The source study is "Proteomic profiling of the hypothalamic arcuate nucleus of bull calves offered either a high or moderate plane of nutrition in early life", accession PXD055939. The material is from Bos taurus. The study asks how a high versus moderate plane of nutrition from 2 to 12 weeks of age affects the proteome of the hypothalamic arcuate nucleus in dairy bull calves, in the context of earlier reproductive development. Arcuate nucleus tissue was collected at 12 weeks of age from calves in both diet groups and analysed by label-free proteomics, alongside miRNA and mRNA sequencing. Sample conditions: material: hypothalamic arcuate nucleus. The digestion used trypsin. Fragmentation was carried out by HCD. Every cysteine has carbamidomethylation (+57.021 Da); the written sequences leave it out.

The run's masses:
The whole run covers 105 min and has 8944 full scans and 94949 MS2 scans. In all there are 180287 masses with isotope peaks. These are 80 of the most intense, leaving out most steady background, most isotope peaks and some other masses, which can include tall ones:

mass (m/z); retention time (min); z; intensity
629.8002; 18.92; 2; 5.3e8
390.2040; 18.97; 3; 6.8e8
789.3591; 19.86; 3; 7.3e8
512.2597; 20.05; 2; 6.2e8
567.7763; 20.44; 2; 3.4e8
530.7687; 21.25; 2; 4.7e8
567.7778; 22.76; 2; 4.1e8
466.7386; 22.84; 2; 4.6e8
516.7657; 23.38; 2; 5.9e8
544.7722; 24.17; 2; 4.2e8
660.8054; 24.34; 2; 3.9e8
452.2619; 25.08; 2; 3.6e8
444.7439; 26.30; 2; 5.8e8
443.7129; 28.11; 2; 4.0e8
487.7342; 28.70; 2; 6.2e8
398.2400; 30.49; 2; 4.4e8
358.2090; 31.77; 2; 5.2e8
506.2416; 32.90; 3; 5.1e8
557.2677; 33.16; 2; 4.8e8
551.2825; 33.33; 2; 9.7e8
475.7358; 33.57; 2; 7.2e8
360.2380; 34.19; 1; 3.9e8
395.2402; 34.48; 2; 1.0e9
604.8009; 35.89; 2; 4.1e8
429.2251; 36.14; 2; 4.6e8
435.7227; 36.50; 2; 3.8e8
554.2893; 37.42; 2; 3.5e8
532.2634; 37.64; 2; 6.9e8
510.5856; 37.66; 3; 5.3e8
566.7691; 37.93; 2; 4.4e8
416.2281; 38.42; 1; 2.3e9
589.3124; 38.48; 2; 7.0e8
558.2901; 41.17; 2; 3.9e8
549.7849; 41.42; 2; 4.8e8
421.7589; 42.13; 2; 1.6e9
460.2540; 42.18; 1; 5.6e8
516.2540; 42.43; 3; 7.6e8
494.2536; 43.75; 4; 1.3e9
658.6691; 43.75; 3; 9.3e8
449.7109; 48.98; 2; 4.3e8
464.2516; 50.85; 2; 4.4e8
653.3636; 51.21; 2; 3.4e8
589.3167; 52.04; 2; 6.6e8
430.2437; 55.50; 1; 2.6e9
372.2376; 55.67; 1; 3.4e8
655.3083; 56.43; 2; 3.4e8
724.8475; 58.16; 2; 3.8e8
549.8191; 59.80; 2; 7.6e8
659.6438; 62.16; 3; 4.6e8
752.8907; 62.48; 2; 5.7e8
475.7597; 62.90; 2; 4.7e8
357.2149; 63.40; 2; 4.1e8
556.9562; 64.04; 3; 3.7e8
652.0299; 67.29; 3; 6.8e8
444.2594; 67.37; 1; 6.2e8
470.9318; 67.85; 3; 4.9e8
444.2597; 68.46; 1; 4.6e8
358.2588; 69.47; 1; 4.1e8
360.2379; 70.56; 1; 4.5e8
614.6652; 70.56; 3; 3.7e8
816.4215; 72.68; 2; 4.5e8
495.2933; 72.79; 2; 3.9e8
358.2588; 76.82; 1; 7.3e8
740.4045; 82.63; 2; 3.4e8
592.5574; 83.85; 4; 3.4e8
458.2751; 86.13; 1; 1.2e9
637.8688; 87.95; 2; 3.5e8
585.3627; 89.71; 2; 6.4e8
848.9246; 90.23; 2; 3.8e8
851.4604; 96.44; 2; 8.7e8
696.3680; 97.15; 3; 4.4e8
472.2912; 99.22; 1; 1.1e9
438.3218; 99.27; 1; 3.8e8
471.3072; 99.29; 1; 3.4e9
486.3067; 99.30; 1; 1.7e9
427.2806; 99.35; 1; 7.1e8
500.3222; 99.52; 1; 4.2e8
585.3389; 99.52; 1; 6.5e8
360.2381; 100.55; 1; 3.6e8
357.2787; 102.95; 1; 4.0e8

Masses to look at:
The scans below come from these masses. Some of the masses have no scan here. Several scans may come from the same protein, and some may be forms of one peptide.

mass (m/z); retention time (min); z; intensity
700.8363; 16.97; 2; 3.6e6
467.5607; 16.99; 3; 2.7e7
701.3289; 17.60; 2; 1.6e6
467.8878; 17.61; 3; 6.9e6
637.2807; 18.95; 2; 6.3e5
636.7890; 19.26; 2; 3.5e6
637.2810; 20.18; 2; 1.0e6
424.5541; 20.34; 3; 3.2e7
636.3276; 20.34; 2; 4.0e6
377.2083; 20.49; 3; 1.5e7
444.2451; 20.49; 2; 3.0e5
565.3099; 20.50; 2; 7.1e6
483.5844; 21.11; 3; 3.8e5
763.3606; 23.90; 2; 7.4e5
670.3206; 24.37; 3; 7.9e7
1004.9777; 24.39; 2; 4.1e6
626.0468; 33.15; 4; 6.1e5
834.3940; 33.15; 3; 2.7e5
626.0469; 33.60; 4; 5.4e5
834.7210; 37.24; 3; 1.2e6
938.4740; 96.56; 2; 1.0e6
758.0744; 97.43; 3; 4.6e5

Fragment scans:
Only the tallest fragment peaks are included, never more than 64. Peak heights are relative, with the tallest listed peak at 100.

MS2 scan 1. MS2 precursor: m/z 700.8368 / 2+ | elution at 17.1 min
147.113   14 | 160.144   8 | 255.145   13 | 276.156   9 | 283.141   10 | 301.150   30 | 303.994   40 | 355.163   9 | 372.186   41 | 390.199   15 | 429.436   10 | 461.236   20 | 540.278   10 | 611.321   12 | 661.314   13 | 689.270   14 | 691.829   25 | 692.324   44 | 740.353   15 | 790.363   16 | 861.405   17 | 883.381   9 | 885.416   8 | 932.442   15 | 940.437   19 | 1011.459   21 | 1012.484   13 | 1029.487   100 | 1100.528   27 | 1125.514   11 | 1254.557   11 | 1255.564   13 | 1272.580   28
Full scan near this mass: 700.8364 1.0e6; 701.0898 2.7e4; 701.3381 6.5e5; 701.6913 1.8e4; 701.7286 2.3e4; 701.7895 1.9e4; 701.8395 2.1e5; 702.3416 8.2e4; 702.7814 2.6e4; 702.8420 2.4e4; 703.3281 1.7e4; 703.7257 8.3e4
Annotated peaks: 147.113 y1 +K | 276.156 y2 +E | 390.199 y3 +N | 461.236 y4 +A | 661.314 y6 +AE | 790.363 y7 +E | 861.405 y8 +A | 932.442 y9 +A | 1029.487 y10 +P | 1100.528 y11 +A | 1272.580 y13 +GD | 301.150 b3 +KGD | 372.186 b4 +A | 540.278 b6 +PA | 611.321 b7 +A | 740.353 b8 +E | 940.437 b10 +AE | 1011.459 b11 +A | 1125.514 b12 +N | 1254.557 b13 +E | 1255.564 y13-NH3 | 283.141 b3-H2O | 355.163 b4-NH3 | 691.829 precursor-H2O++ | 692.324 precursor-NH3++
Proposed peptide: KGDAPAAEAEANEK
Match confidence: 0.99

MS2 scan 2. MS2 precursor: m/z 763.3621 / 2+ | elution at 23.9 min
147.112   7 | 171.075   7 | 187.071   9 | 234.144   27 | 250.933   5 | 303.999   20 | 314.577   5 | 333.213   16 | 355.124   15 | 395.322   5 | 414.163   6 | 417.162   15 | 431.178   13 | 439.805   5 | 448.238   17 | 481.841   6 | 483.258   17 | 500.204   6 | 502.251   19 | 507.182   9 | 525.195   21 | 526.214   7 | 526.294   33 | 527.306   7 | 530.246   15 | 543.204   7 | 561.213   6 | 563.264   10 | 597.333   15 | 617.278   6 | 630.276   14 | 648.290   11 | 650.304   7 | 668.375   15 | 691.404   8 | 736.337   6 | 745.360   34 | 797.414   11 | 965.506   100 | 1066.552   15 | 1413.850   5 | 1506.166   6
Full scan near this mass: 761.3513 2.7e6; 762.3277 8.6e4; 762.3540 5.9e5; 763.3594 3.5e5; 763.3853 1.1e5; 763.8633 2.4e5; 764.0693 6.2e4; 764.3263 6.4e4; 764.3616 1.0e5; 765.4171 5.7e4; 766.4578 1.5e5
Annotated peaks: 147.112 y1 +K | 526.294 y6 | 597.333 y7 +A | 668.375 y8 +A | 797.414 y9 +E | 965.506 y11 +PA | 483.258 y11++ | 1066.552 y12 +T | 187.071 b2 +EG | 561.213 b6 | 355.124 b4-H2O | 543.204 b6-H2O
Proposed peptide: EGEGSTPAEAAPGAGPK
Match confidence: 0.99

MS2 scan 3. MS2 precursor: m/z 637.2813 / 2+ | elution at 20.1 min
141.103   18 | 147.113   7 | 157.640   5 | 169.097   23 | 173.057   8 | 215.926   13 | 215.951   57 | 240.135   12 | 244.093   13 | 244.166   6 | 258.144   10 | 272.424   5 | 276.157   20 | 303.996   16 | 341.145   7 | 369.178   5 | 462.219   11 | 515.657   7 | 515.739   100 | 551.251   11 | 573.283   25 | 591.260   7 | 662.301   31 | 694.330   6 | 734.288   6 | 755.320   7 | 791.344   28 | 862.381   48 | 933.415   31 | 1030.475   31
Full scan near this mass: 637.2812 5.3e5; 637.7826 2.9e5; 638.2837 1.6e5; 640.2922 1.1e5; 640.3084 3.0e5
Annotated peaks: 147.113 y1 +K | 276.157 y2 +E | 462.219 y4 +AN[Deamidated] | 591.260 y5 +E | 662.301 y6 +A | 791.344 y7 +E | 862.381 y8 +A | 933.415 y9 +A | 1030.475 y10 +P | 515.739 y10++ | 551.251 y11++ +A | 173.057 b2 +GD | 244.093 b3 +A | 341.145 b4 +P | 258.144 y2-H2O | 141.103 int(AP-CO) | 169.097 int(AP) | 240.135 int(APA) | 369.178 int(PAAE)
Proposed peptide: GDAPAAEAEAN[Deamidated]EK
Match confidence: 0.99

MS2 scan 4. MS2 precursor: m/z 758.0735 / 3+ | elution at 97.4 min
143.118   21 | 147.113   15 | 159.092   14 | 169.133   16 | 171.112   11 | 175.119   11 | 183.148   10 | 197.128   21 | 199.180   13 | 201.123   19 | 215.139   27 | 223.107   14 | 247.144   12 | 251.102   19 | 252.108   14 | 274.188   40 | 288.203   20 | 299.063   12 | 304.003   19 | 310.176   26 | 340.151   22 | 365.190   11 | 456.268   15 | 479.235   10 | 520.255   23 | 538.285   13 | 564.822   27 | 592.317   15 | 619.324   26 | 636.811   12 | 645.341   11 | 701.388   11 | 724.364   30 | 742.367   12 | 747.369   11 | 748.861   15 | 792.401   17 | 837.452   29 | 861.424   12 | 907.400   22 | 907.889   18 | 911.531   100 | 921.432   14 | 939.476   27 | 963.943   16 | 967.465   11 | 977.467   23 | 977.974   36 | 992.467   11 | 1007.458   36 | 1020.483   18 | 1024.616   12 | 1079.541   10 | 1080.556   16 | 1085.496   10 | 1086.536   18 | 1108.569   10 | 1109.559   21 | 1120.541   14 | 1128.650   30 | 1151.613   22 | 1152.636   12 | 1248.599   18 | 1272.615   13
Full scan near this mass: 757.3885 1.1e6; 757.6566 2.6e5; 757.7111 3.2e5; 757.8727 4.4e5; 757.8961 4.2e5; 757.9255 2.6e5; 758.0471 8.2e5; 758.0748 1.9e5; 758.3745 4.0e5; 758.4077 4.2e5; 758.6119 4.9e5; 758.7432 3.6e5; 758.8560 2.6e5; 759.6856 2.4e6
Annotated peaks: 175.119 y1 +R | 288.203 y2 +L | 701.388 y6 | 911.531 y8 +PL | 456.268 y8++ | 1024.616 y9 +I | 252.108 b3 +HGG | 479.235 b6 +GVA | 592.317 b7 +L | 1007.458 b11 | 1120.541 b12 +I | 1248.599 b13 +Q
Proposed peptide: HGGGVALDGQDIQIPLLQGDLR
Match confidence: 0.90

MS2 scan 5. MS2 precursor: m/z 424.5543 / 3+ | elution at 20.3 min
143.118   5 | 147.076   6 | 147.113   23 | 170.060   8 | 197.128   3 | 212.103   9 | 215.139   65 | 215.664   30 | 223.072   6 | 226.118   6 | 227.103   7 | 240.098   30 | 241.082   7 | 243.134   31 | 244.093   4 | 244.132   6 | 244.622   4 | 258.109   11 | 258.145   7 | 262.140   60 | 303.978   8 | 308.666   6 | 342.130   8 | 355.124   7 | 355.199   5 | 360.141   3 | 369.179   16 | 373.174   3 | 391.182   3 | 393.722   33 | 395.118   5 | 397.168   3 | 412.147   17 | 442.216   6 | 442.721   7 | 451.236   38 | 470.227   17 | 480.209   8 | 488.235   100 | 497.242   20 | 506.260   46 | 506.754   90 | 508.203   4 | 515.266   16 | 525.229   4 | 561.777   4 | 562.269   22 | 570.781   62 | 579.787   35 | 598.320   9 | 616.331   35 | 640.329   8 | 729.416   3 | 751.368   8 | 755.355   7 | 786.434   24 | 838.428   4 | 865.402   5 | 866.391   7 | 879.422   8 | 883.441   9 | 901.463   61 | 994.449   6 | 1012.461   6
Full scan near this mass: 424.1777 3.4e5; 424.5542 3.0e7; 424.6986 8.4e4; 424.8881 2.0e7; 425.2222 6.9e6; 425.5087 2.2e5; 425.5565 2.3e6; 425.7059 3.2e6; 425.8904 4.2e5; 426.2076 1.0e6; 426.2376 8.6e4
Annotated peaks: 147.113 y1 +K | 262.140 y2 +D | 391.182 y3 +E | 488.235 y4 +P | 244.622 y4++ | 616.331 y5 +K | 308.666 y5++ | 729.416 y6 +I | 786.434 y7 +G | 393.722 y7++ | 901.463 y8 +D | 451.236 y8++ | 515.266 y9++ +Q | 579.787 y10++ +E | 243.134 b2 +IE | 244.132 y2-H2O | 373.174 y3-H2O | 470.227 y4-H2O | 598.320 y5-H2O | 442.721 y8-NH3++ | 506.260 y9-H2O++ | 506.754 y9-NH3++ | 570.781 y10-H2O++ | 525.229 b5-H2O | 215.139 a2 | 227.103 int(PE) | 240.098 int(EQ-H2O) | 244.093 int(QD) | 258.109 int(EQ) | 342.130 int(PED) | 355.199 int(KPE)
Proposed peptide: IEQDGIKPEDK
Match confidence: 0.99

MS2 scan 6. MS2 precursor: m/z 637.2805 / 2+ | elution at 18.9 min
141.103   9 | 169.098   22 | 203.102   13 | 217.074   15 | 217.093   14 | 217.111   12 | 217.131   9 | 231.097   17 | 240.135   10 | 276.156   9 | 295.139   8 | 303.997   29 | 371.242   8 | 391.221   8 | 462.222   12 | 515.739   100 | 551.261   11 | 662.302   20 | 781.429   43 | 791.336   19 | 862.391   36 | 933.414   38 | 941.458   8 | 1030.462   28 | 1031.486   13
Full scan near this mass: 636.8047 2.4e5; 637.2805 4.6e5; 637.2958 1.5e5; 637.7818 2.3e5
The same precursor as scan 3. The peaks in common include that scan's y4, y6, y7, y8, y9, y10, y10++ and y11++.
Annotated peaks: 276.156 y2 +EK | 462.222 y4 +AN[Deamidated] | 662.302 y6 +AE | 791.336 y7 +E | 862.391 y8 +A | 933.414 y9 +A | 1030.462 y10 +P | 515.739 y10++ | 551.261 y11++ +A | 141.103 int(AP-CO) | 169.098 int(AP) | 240.135 int(APA)
Proposed peptide: GDAPAAEAEAN[Deamidated]EK
Match confidence: 0.95

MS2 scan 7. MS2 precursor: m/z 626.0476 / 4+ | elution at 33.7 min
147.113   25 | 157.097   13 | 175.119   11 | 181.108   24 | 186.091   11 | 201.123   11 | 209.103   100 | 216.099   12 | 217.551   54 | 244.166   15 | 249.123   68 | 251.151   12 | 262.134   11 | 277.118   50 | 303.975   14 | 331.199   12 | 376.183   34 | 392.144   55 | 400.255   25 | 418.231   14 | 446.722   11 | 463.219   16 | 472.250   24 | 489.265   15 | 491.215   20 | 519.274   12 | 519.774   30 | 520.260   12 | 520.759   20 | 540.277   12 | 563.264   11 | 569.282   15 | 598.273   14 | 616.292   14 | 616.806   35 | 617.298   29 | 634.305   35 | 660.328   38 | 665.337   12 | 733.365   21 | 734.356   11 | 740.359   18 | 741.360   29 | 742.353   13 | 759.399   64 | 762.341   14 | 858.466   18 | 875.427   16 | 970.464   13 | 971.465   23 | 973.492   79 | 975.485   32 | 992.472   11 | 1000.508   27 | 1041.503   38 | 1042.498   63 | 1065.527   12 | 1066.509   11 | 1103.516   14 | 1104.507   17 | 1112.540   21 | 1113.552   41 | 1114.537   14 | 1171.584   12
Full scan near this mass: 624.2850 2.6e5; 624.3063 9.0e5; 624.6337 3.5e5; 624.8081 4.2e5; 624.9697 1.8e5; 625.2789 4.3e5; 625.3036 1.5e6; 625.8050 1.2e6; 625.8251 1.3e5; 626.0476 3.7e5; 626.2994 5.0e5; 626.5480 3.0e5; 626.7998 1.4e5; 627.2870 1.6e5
Against scan 1, the neutral mass is about 1100.50 Da heavier. Recurring here: that scan's b6, b8 and y1.
Annotated peaks: 147.113 y1 +K | 563.264 y5 | 634.305 y6 +A | 733.365 y7 +V | 540.277 b6 | 740.359 b8 +AE | 209.103 y4-NH3++ | 616.292 y6-H2O | 262.134 b6-NH3++ | 1104.507 b23-H2O++
Proposed peptide: KGDAPAAEAEANEKDEAAVAEGTEK
Match confidence: 0.90

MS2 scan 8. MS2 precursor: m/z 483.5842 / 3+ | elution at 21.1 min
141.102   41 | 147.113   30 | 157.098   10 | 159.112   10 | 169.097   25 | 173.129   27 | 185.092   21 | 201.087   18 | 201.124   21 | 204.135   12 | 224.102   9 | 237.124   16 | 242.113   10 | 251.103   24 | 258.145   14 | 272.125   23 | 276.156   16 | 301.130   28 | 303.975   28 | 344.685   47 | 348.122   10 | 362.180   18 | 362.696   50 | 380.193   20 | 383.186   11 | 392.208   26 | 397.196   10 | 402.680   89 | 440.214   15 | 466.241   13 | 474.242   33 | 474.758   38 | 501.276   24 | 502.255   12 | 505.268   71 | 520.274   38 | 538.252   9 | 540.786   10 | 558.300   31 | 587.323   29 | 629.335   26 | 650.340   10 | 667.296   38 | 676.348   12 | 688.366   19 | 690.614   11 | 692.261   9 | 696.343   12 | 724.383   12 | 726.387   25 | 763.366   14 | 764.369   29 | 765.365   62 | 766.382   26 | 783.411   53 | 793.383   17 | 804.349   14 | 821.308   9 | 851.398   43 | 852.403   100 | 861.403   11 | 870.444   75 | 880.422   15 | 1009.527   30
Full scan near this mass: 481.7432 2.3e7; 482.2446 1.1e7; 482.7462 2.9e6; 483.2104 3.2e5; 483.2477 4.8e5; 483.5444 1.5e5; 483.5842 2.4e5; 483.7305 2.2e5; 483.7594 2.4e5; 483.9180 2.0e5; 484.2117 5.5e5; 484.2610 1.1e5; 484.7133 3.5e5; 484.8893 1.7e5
Annotated peaks: 147.113 y1 +K | 276.156 y2 +E | 502.255 y4 +PE | 1009.527 y10 | 505.268 y10++ | 540.786 y11++ +A | 676.348 y14++ +AEA | 169.097 b2 +PA | 440.214 b5 +EAA | 474.242 b11++ | 258.145 y2-H2O | 141.102 a2
Proposed peptide: PAEAAPGAGPKPEEK
Match confidence: 0.99

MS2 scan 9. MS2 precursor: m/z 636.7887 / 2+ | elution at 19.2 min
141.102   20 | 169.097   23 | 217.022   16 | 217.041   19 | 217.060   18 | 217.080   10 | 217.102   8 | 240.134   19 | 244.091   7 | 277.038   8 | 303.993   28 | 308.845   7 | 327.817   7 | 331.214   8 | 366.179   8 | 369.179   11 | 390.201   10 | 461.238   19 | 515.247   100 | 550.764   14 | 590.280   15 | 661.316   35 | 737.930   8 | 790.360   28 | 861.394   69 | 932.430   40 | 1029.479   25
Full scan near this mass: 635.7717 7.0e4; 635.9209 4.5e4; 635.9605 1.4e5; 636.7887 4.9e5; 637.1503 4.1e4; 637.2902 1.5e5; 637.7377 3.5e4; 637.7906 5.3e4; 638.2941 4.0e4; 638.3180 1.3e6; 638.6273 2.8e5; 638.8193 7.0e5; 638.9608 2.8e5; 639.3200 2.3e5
Against scan 6, this peptide measures about 0.98 Da lighter. Moved by the same mass: scan 6's y4 to 461.238, y6 to 661.316, y7 to 790.360, y8 to 861.394, y9 to 932.430.
Annotated peaks: 390.201 y3 +NEK | 461.238 y4 +A | 590.280 y5 +E | 661.316 y6 +A | 790.360 y7 +E | 861.394 y8 +A | 932.430 y9 +A | 1029.479 y10 +P | 515.247 y10++ | 550.764 y11++ +A | 244.091 b3 +GDA | 141.102 int(AP-CO) | 169.097 int(AP) | 240.134 int(APA) | 369.179 int(PAAE)
Proposed peptide: GDAPAAEAEANEK
Match confidence: 0.99

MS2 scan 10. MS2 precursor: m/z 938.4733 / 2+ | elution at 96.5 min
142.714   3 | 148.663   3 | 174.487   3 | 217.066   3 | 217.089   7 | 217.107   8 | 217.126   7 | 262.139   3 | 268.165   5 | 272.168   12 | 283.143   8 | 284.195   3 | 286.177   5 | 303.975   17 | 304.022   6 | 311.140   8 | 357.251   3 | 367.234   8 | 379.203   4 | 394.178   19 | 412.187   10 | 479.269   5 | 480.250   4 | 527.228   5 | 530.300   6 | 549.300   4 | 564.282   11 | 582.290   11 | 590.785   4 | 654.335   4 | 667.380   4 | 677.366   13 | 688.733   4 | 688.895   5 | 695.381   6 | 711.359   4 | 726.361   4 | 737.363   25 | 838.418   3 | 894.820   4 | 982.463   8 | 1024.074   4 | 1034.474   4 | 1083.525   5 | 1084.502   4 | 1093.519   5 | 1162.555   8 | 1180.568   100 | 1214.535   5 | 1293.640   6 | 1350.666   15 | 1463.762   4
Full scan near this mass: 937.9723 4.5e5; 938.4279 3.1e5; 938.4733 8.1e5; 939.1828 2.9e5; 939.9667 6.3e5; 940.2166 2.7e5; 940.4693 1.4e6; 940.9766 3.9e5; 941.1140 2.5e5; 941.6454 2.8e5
Annotated peaks: none made
Proposed peptide: no reliable match

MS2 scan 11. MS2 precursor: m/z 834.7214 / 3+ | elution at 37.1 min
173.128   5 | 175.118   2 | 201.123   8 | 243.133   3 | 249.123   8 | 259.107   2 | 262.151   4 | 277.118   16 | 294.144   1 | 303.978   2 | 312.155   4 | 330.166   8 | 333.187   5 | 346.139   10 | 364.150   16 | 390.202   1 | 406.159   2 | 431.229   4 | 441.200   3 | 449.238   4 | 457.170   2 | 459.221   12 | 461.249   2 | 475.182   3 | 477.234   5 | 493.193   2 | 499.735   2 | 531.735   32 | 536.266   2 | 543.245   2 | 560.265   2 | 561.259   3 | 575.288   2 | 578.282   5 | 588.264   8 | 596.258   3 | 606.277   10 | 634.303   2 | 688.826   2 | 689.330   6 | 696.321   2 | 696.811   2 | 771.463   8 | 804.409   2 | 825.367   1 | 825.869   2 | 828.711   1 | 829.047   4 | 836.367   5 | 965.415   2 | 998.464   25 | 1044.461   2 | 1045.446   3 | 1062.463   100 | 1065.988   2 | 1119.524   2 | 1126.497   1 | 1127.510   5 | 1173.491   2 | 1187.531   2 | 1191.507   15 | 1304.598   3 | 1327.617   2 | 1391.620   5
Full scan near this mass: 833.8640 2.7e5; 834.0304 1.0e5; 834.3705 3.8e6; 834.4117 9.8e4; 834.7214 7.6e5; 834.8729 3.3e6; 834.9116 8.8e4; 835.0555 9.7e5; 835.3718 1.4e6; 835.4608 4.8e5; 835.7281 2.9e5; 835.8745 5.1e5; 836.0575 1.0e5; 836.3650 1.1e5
Annotated peaks: 634.303 y6 | 804.409 y8 +AV | 1119.524 y11 +DEA | 560.265 y11++ | 688.826 y13++ +EK | 1065.988 y21++ | 1187.531 y24++ +GDA | 1126.497 b12 | 828.711 precursor-H2O+++ | 829.047 precursor-NH3+++
Proposed peptide: KGDAPAAEAEAN[Deamidated]EKDEAAVAEGTEK
Match confidence: 0.55
Other candidates: anything else (confidence 0.45)

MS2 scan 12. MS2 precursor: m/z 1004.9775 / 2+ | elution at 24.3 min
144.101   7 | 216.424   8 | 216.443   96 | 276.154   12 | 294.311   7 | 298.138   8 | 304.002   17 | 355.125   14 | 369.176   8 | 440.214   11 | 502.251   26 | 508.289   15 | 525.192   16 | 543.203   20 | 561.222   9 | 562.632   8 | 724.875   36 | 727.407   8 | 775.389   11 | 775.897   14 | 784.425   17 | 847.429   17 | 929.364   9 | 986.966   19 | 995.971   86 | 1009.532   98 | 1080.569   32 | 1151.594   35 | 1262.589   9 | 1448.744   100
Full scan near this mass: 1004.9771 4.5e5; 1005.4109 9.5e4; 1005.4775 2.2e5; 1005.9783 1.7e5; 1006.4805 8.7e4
Compared with scan 2, the neutral mass is about 483.23 Da heavier. Recurring here: scan 2's b6. Shifted by that mass, divided by the ion's charge: that scan's y6 to 1009.532 (y10 here), y7 to 1080.569 (y11 here), y8 to 1151.594 (y12 here), y11 to 1448.744 (y15 here), y11++ to 724.875 (y15++ here).
Annotated peaks: 276.154 y2 +EK | 502.251 y4 +PE | 727.407 y6 +PK | 784.425 y7 +G | 1009.532 y10 +PGA | 1080.569 y11 +A | 1151.594 y12 +A | 1448.744 y15 +PAE | 724.875 y15++ | 775.389 y16++ +T | 847.429 y18++ +GS | 561.222 b6 | 355.125 b4-H2O | 543.203 b6-H2O | 995.971 precursor-H2O++ | 369.176 int(PAEA) | 440.214 int(PAEAA) | 508.289 int(PGAGPK) | 775.897 y16++ M+1
Proposed peptide: EGEGSTPAEAAPGAGPKPEEK
Match confidence: 0.99

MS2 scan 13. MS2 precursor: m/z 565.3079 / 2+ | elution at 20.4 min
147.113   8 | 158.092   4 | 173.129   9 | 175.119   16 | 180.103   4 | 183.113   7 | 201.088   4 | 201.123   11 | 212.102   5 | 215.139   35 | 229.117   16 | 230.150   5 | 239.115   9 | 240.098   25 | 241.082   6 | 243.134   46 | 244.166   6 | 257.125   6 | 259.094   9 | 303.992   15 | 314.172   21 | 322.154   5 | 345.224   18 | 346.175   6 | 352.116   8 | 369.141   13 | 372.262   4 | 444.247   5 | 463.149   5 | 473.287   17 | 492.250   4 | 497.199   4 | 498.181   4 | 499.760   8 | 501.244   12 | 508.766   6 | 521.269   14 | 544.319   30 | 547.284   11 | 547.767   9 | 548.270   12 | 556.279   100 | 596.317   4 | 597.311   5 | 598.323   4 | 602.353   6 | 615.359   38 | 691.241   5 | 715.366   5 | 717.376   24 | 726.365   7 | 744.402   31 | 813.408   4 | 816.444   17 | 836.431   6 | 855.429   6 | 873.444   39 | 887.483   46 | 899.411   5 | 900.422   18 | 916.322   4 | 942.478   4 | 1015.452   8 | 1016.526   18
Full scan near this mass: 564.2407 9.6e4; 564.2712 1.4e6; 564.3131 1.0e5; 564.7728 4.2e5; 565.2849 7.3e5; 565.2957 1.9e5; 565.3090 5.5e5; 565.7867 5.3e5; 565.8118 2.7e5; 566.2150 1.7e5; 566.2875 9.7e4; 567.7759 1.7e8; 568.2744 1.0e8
Annotated peaks: 147.113 y1 +K | 244.166 y2 +P | 372.262 y3 +K | 602.353 y5 +ET | 717.376 y6 +D | 816.444 y7 +V | 887.483 y8 +A | 444.247 y8++ | 1016.526 y9 +E | 508.766 y9++ | 243.134 b2 +IE | 314.172 b3 +A | 492.250 b9++ | 499.760 y9-H2O++ | 215.139 a2
Proposed peptide: IEAVDETKPK
Match confidence: 0.99
Another precursor seems to contribute: QQEEAAQGLR, charge 2, m/z 565.28; its peaks: 175.119 y1 | 257.125 b2 | 345.224 y3 | 473.287 y4 | 544.319 y5 | 615.359 y6 | 744.402 y7 | 873.444 y8

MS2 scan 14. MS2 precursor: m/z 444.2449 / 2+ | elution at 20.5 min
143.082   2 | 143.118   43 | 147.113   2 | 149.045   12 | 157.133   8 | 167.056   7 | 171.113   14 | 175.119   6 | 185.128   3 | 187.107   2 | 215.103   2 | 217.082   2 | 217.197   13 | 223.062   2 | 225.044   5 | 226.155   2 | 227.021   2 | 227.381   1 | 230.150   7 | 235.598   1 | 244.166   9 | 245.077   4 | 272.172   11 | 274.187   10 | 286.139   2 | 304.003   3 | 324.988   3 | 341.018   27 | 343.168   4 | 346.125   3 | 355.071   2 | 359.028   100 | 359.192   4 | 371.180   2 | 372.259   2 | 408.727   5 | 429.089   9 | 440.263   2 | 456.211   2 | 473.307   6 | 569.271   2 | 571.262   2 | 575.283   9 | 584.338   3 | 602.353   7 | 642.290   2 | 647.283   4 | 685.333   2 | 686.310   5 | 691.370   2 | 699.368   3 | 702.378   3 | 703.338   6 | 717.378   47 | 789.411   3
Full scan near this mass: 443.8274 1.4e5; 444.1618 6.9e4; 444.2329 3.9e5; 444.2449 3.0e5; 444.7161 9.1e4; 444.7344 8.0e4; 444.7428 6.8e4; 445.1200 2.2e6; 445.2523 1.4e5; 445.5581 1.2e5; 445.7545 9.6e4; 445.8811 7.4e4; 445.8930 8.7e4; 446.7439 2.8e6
Relative to scan 13, this peptide measures about 242.13 Da lighter. The two peak together, so the shorter may have broken off the longer in the ion source. The peaks in common include that scan's y1, y2, y3, y5 and y6.
Annotated peaks: 147.113 y1 +K | 244.166 y2 +P | 372.259 y3 +K | 473.307 y4 +T | 602.353 y5 +E | 717.378 y6 +D | 359.192 y6++ | 408.727 y7++ +V | 171.113 b2 +AV | 286.139 b3 +D | 226.155 y2-H2O | 584.338 y5-H2O | 699.368 y6-H2O | 143.118 a2 | 346.125 int(DET)
Proposed peptide: AVDETKPK
Match confidence: 0.99

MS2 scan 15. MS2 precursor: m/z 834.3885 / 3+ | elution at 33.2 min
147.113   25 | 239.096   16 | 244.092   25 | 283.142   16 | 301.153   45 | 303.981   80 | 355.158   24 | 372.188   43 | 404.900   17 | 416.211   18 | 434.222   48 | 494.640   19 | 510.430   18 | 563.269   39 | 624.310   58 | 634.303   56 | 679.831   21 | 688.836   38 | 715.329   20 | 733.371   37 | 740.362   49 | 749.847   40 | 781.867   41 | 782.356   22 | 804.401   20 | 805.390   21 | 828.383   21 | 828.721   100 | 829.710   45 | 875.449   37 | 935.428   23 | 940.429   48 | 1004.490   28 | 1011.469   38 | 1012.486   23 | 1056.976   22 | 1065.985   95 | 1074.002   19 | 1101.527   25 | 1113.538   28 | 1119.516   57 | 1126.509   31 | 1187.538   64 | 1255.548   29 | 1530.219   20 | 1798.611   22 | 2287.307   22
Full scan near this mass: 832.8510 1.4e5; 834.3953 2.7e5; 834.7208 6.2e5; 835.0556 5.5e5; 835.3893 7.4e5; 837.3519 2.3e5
Same neutral mass as scan 7, in a different charge state. The peaks in common include that scan's b8, y1, y5, y6 and y7.
Annotated peaks: 147.113 y1 +K | 434.222 y4 +GTE | 563.269 y5 +E | 634.303 y6 +A | 733.371 y7 +V | 804.401 y8 +A | 875.449 y9 +A | 1004.490 y10 +E | 1119.516 y11 +D | 624.310 y12++ +K | 688.836 y13++ +E | 301.153 b3 +KGD | 372.188 b4 +A | 740.362 b8 | 940.429 b10 +AE | 1011.469 b11 +A | 416.211 y4-H2O | 1101.527 y11-H2O | 679.831 y13-H2O++ | 1056.976 y21-NH3++ | 283.142 b3-H2O | 355.158 b4-NH3 | 828.383 precursor-H2O+++ | 828.721 precursor-NH3+++ | 244.092 int(NE)
Proposed peptide: KGDAPAAEAEANEKDEAAVAEGTEK
Match confidence: 0.90

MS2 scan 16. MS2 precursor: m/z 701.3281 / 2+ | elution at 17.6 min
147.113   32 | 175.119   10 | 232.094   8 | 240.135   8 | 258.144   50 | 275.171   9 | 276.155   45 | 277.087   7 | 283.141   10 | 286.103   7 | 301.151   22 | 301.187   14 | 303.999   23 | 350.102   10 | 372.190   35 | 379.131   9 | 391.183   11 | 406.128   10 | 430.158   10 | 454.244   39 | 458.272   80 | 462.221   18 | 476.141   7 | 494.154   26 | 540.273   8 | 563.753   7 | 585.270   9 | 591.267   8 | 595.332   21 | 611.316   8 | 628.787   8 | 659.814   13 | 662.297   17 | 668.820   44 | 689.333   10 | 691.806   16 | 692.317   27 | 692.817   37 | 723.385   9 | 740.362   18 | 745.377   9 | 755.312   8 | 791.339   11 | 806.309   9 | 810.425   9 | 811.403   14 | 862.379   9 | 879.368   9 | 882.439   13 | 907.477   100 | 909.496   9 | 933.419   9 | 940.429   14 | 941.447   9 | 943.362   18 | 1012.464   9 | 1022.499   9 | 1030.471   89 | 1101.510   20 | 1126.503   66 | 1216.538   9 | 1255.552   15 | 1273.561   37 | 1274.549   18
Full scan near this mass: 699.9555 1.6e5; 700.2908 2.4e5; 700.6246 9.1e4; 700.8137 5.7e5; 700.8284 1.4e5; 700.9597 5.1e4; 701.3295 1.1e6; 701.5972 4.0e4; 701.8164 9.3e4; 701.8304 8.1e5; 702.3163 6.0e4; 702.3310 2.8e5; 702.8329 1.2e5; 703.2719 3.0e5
Compared with scan 1, the neutral mass is about 0.98 Da heavier. Shared peaks include scan 1's b3, b4, b6, b7, b8, b10, y1 and y2. Shifted by that mass: that scan's b12 to 1126.503, b13 to 1255.552, y3 to 391.183, y4 to 462.221, y6 to 662.297.
Annotated peaks: 147.113 y1 +K | 276.155 y2 +E | 391.183 y3 +N[Deamidated] | 462.221 y4 +A | 591.267 y5 +E | 662.297 y6 +A | 791.339 y7 +E | 862.379 y8 +A | 933.419 y9 +A | 1030.471 y10 +P | 1101.510 y11 +A | 1216.538 y12 +D | 1273.561 y13 +G | 301.151 b3 +KGD | 372.190 b4 +A | 540.273 b6 +PA | 611.316 b7 +A | 740.362 b8 +E | 811.403 b9 +A | 940.429 b10 +E | 1126.503 b12 +AN[Deamidated] | 563.753 b12++ | 1255.552 b13 +E | 258.144 y2-H2O | 1012.464 y10-H2O | 283.141 b3-H2O | 692.317 precursor-H2O++ | 692.817 precursor-NH3++ | 240.135 int(APA)
Proposed peptide: KGDAPAAEAEAN[Deamidated]EK
Match confidence: 0.99

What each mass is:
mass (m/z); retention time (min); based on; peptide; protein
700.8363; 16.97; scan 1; KGDAPAAEAEANEK; GAP43
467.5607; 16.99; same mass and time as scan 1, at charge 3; KGDAPAAEAEANEK; GAP43
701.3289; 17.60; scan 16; KGDAPAAEAEAN[Deamidated]EK; GAP43
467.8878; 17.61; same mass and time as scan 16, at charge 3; KGDAPAAEAEAN[Deamidated]EK; GAP43
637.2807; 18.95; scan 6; GDAPAAEAEAN[Deamidated]EK; GAP43
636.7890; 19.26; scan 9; GDAPAAEAEANEK; GAP43
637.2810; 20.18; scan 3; GDAPAAEAEAN[Deamidated]EK; GAP43
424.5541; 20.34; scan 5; IEQDGIKPEDK; GAP43
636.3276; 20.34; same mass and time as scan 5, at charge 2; IEQDGIKPEDK; GAP43
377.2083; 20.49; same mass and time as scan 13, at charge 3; IEAVDETKPK; GAP43
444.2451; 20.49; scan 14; AVDETKPK; GAP43
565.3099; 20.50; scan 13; IEAVDETKPK; GAP43
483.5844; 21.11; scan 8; PAEAAPGAGPKPEEK; GAP43
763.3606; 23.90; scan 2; EGEGSTPAEAAPGAGPK; GAP43
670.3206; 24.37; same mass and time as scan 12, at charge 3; EGEGSTPAEAAPGAGPKPEEK; GAP43
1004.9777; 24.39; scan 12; EGEGSTPAEAAPGAGPKPEEK; GAP43
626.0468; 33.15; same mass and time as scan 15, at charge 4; KGDAPAAEAEANEKDEAAVAEGTEK; GAP43
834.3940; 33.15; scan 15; KGDAPAAEAEANEKDEAAVAEGTEK; GAP43
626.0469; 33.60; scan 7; KGDAPAAEAEANEKDEAAVAEGTEK; GAP43
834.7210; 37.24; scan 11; KGDAPAAEAEAN[Deamidated]EKDEAAVAEGTEK (uncertain); GAP43, if the peptide is right
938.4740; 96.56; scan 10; no label; -
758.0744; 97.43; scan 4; HGGGVALDGQDIQIPLLQGDLR; VWF

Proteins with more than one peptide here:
- Scans 1, 2, 3, 5, 6, 7, 8, 9, 12, 13, 14, 15 and 16: 9 peptides of Neuromodulin (GAP43, P06836). These scans cover residues 20-30, 56-80, 82-102 and 213-222 of its 242 residues. Scan 11 may belong here too.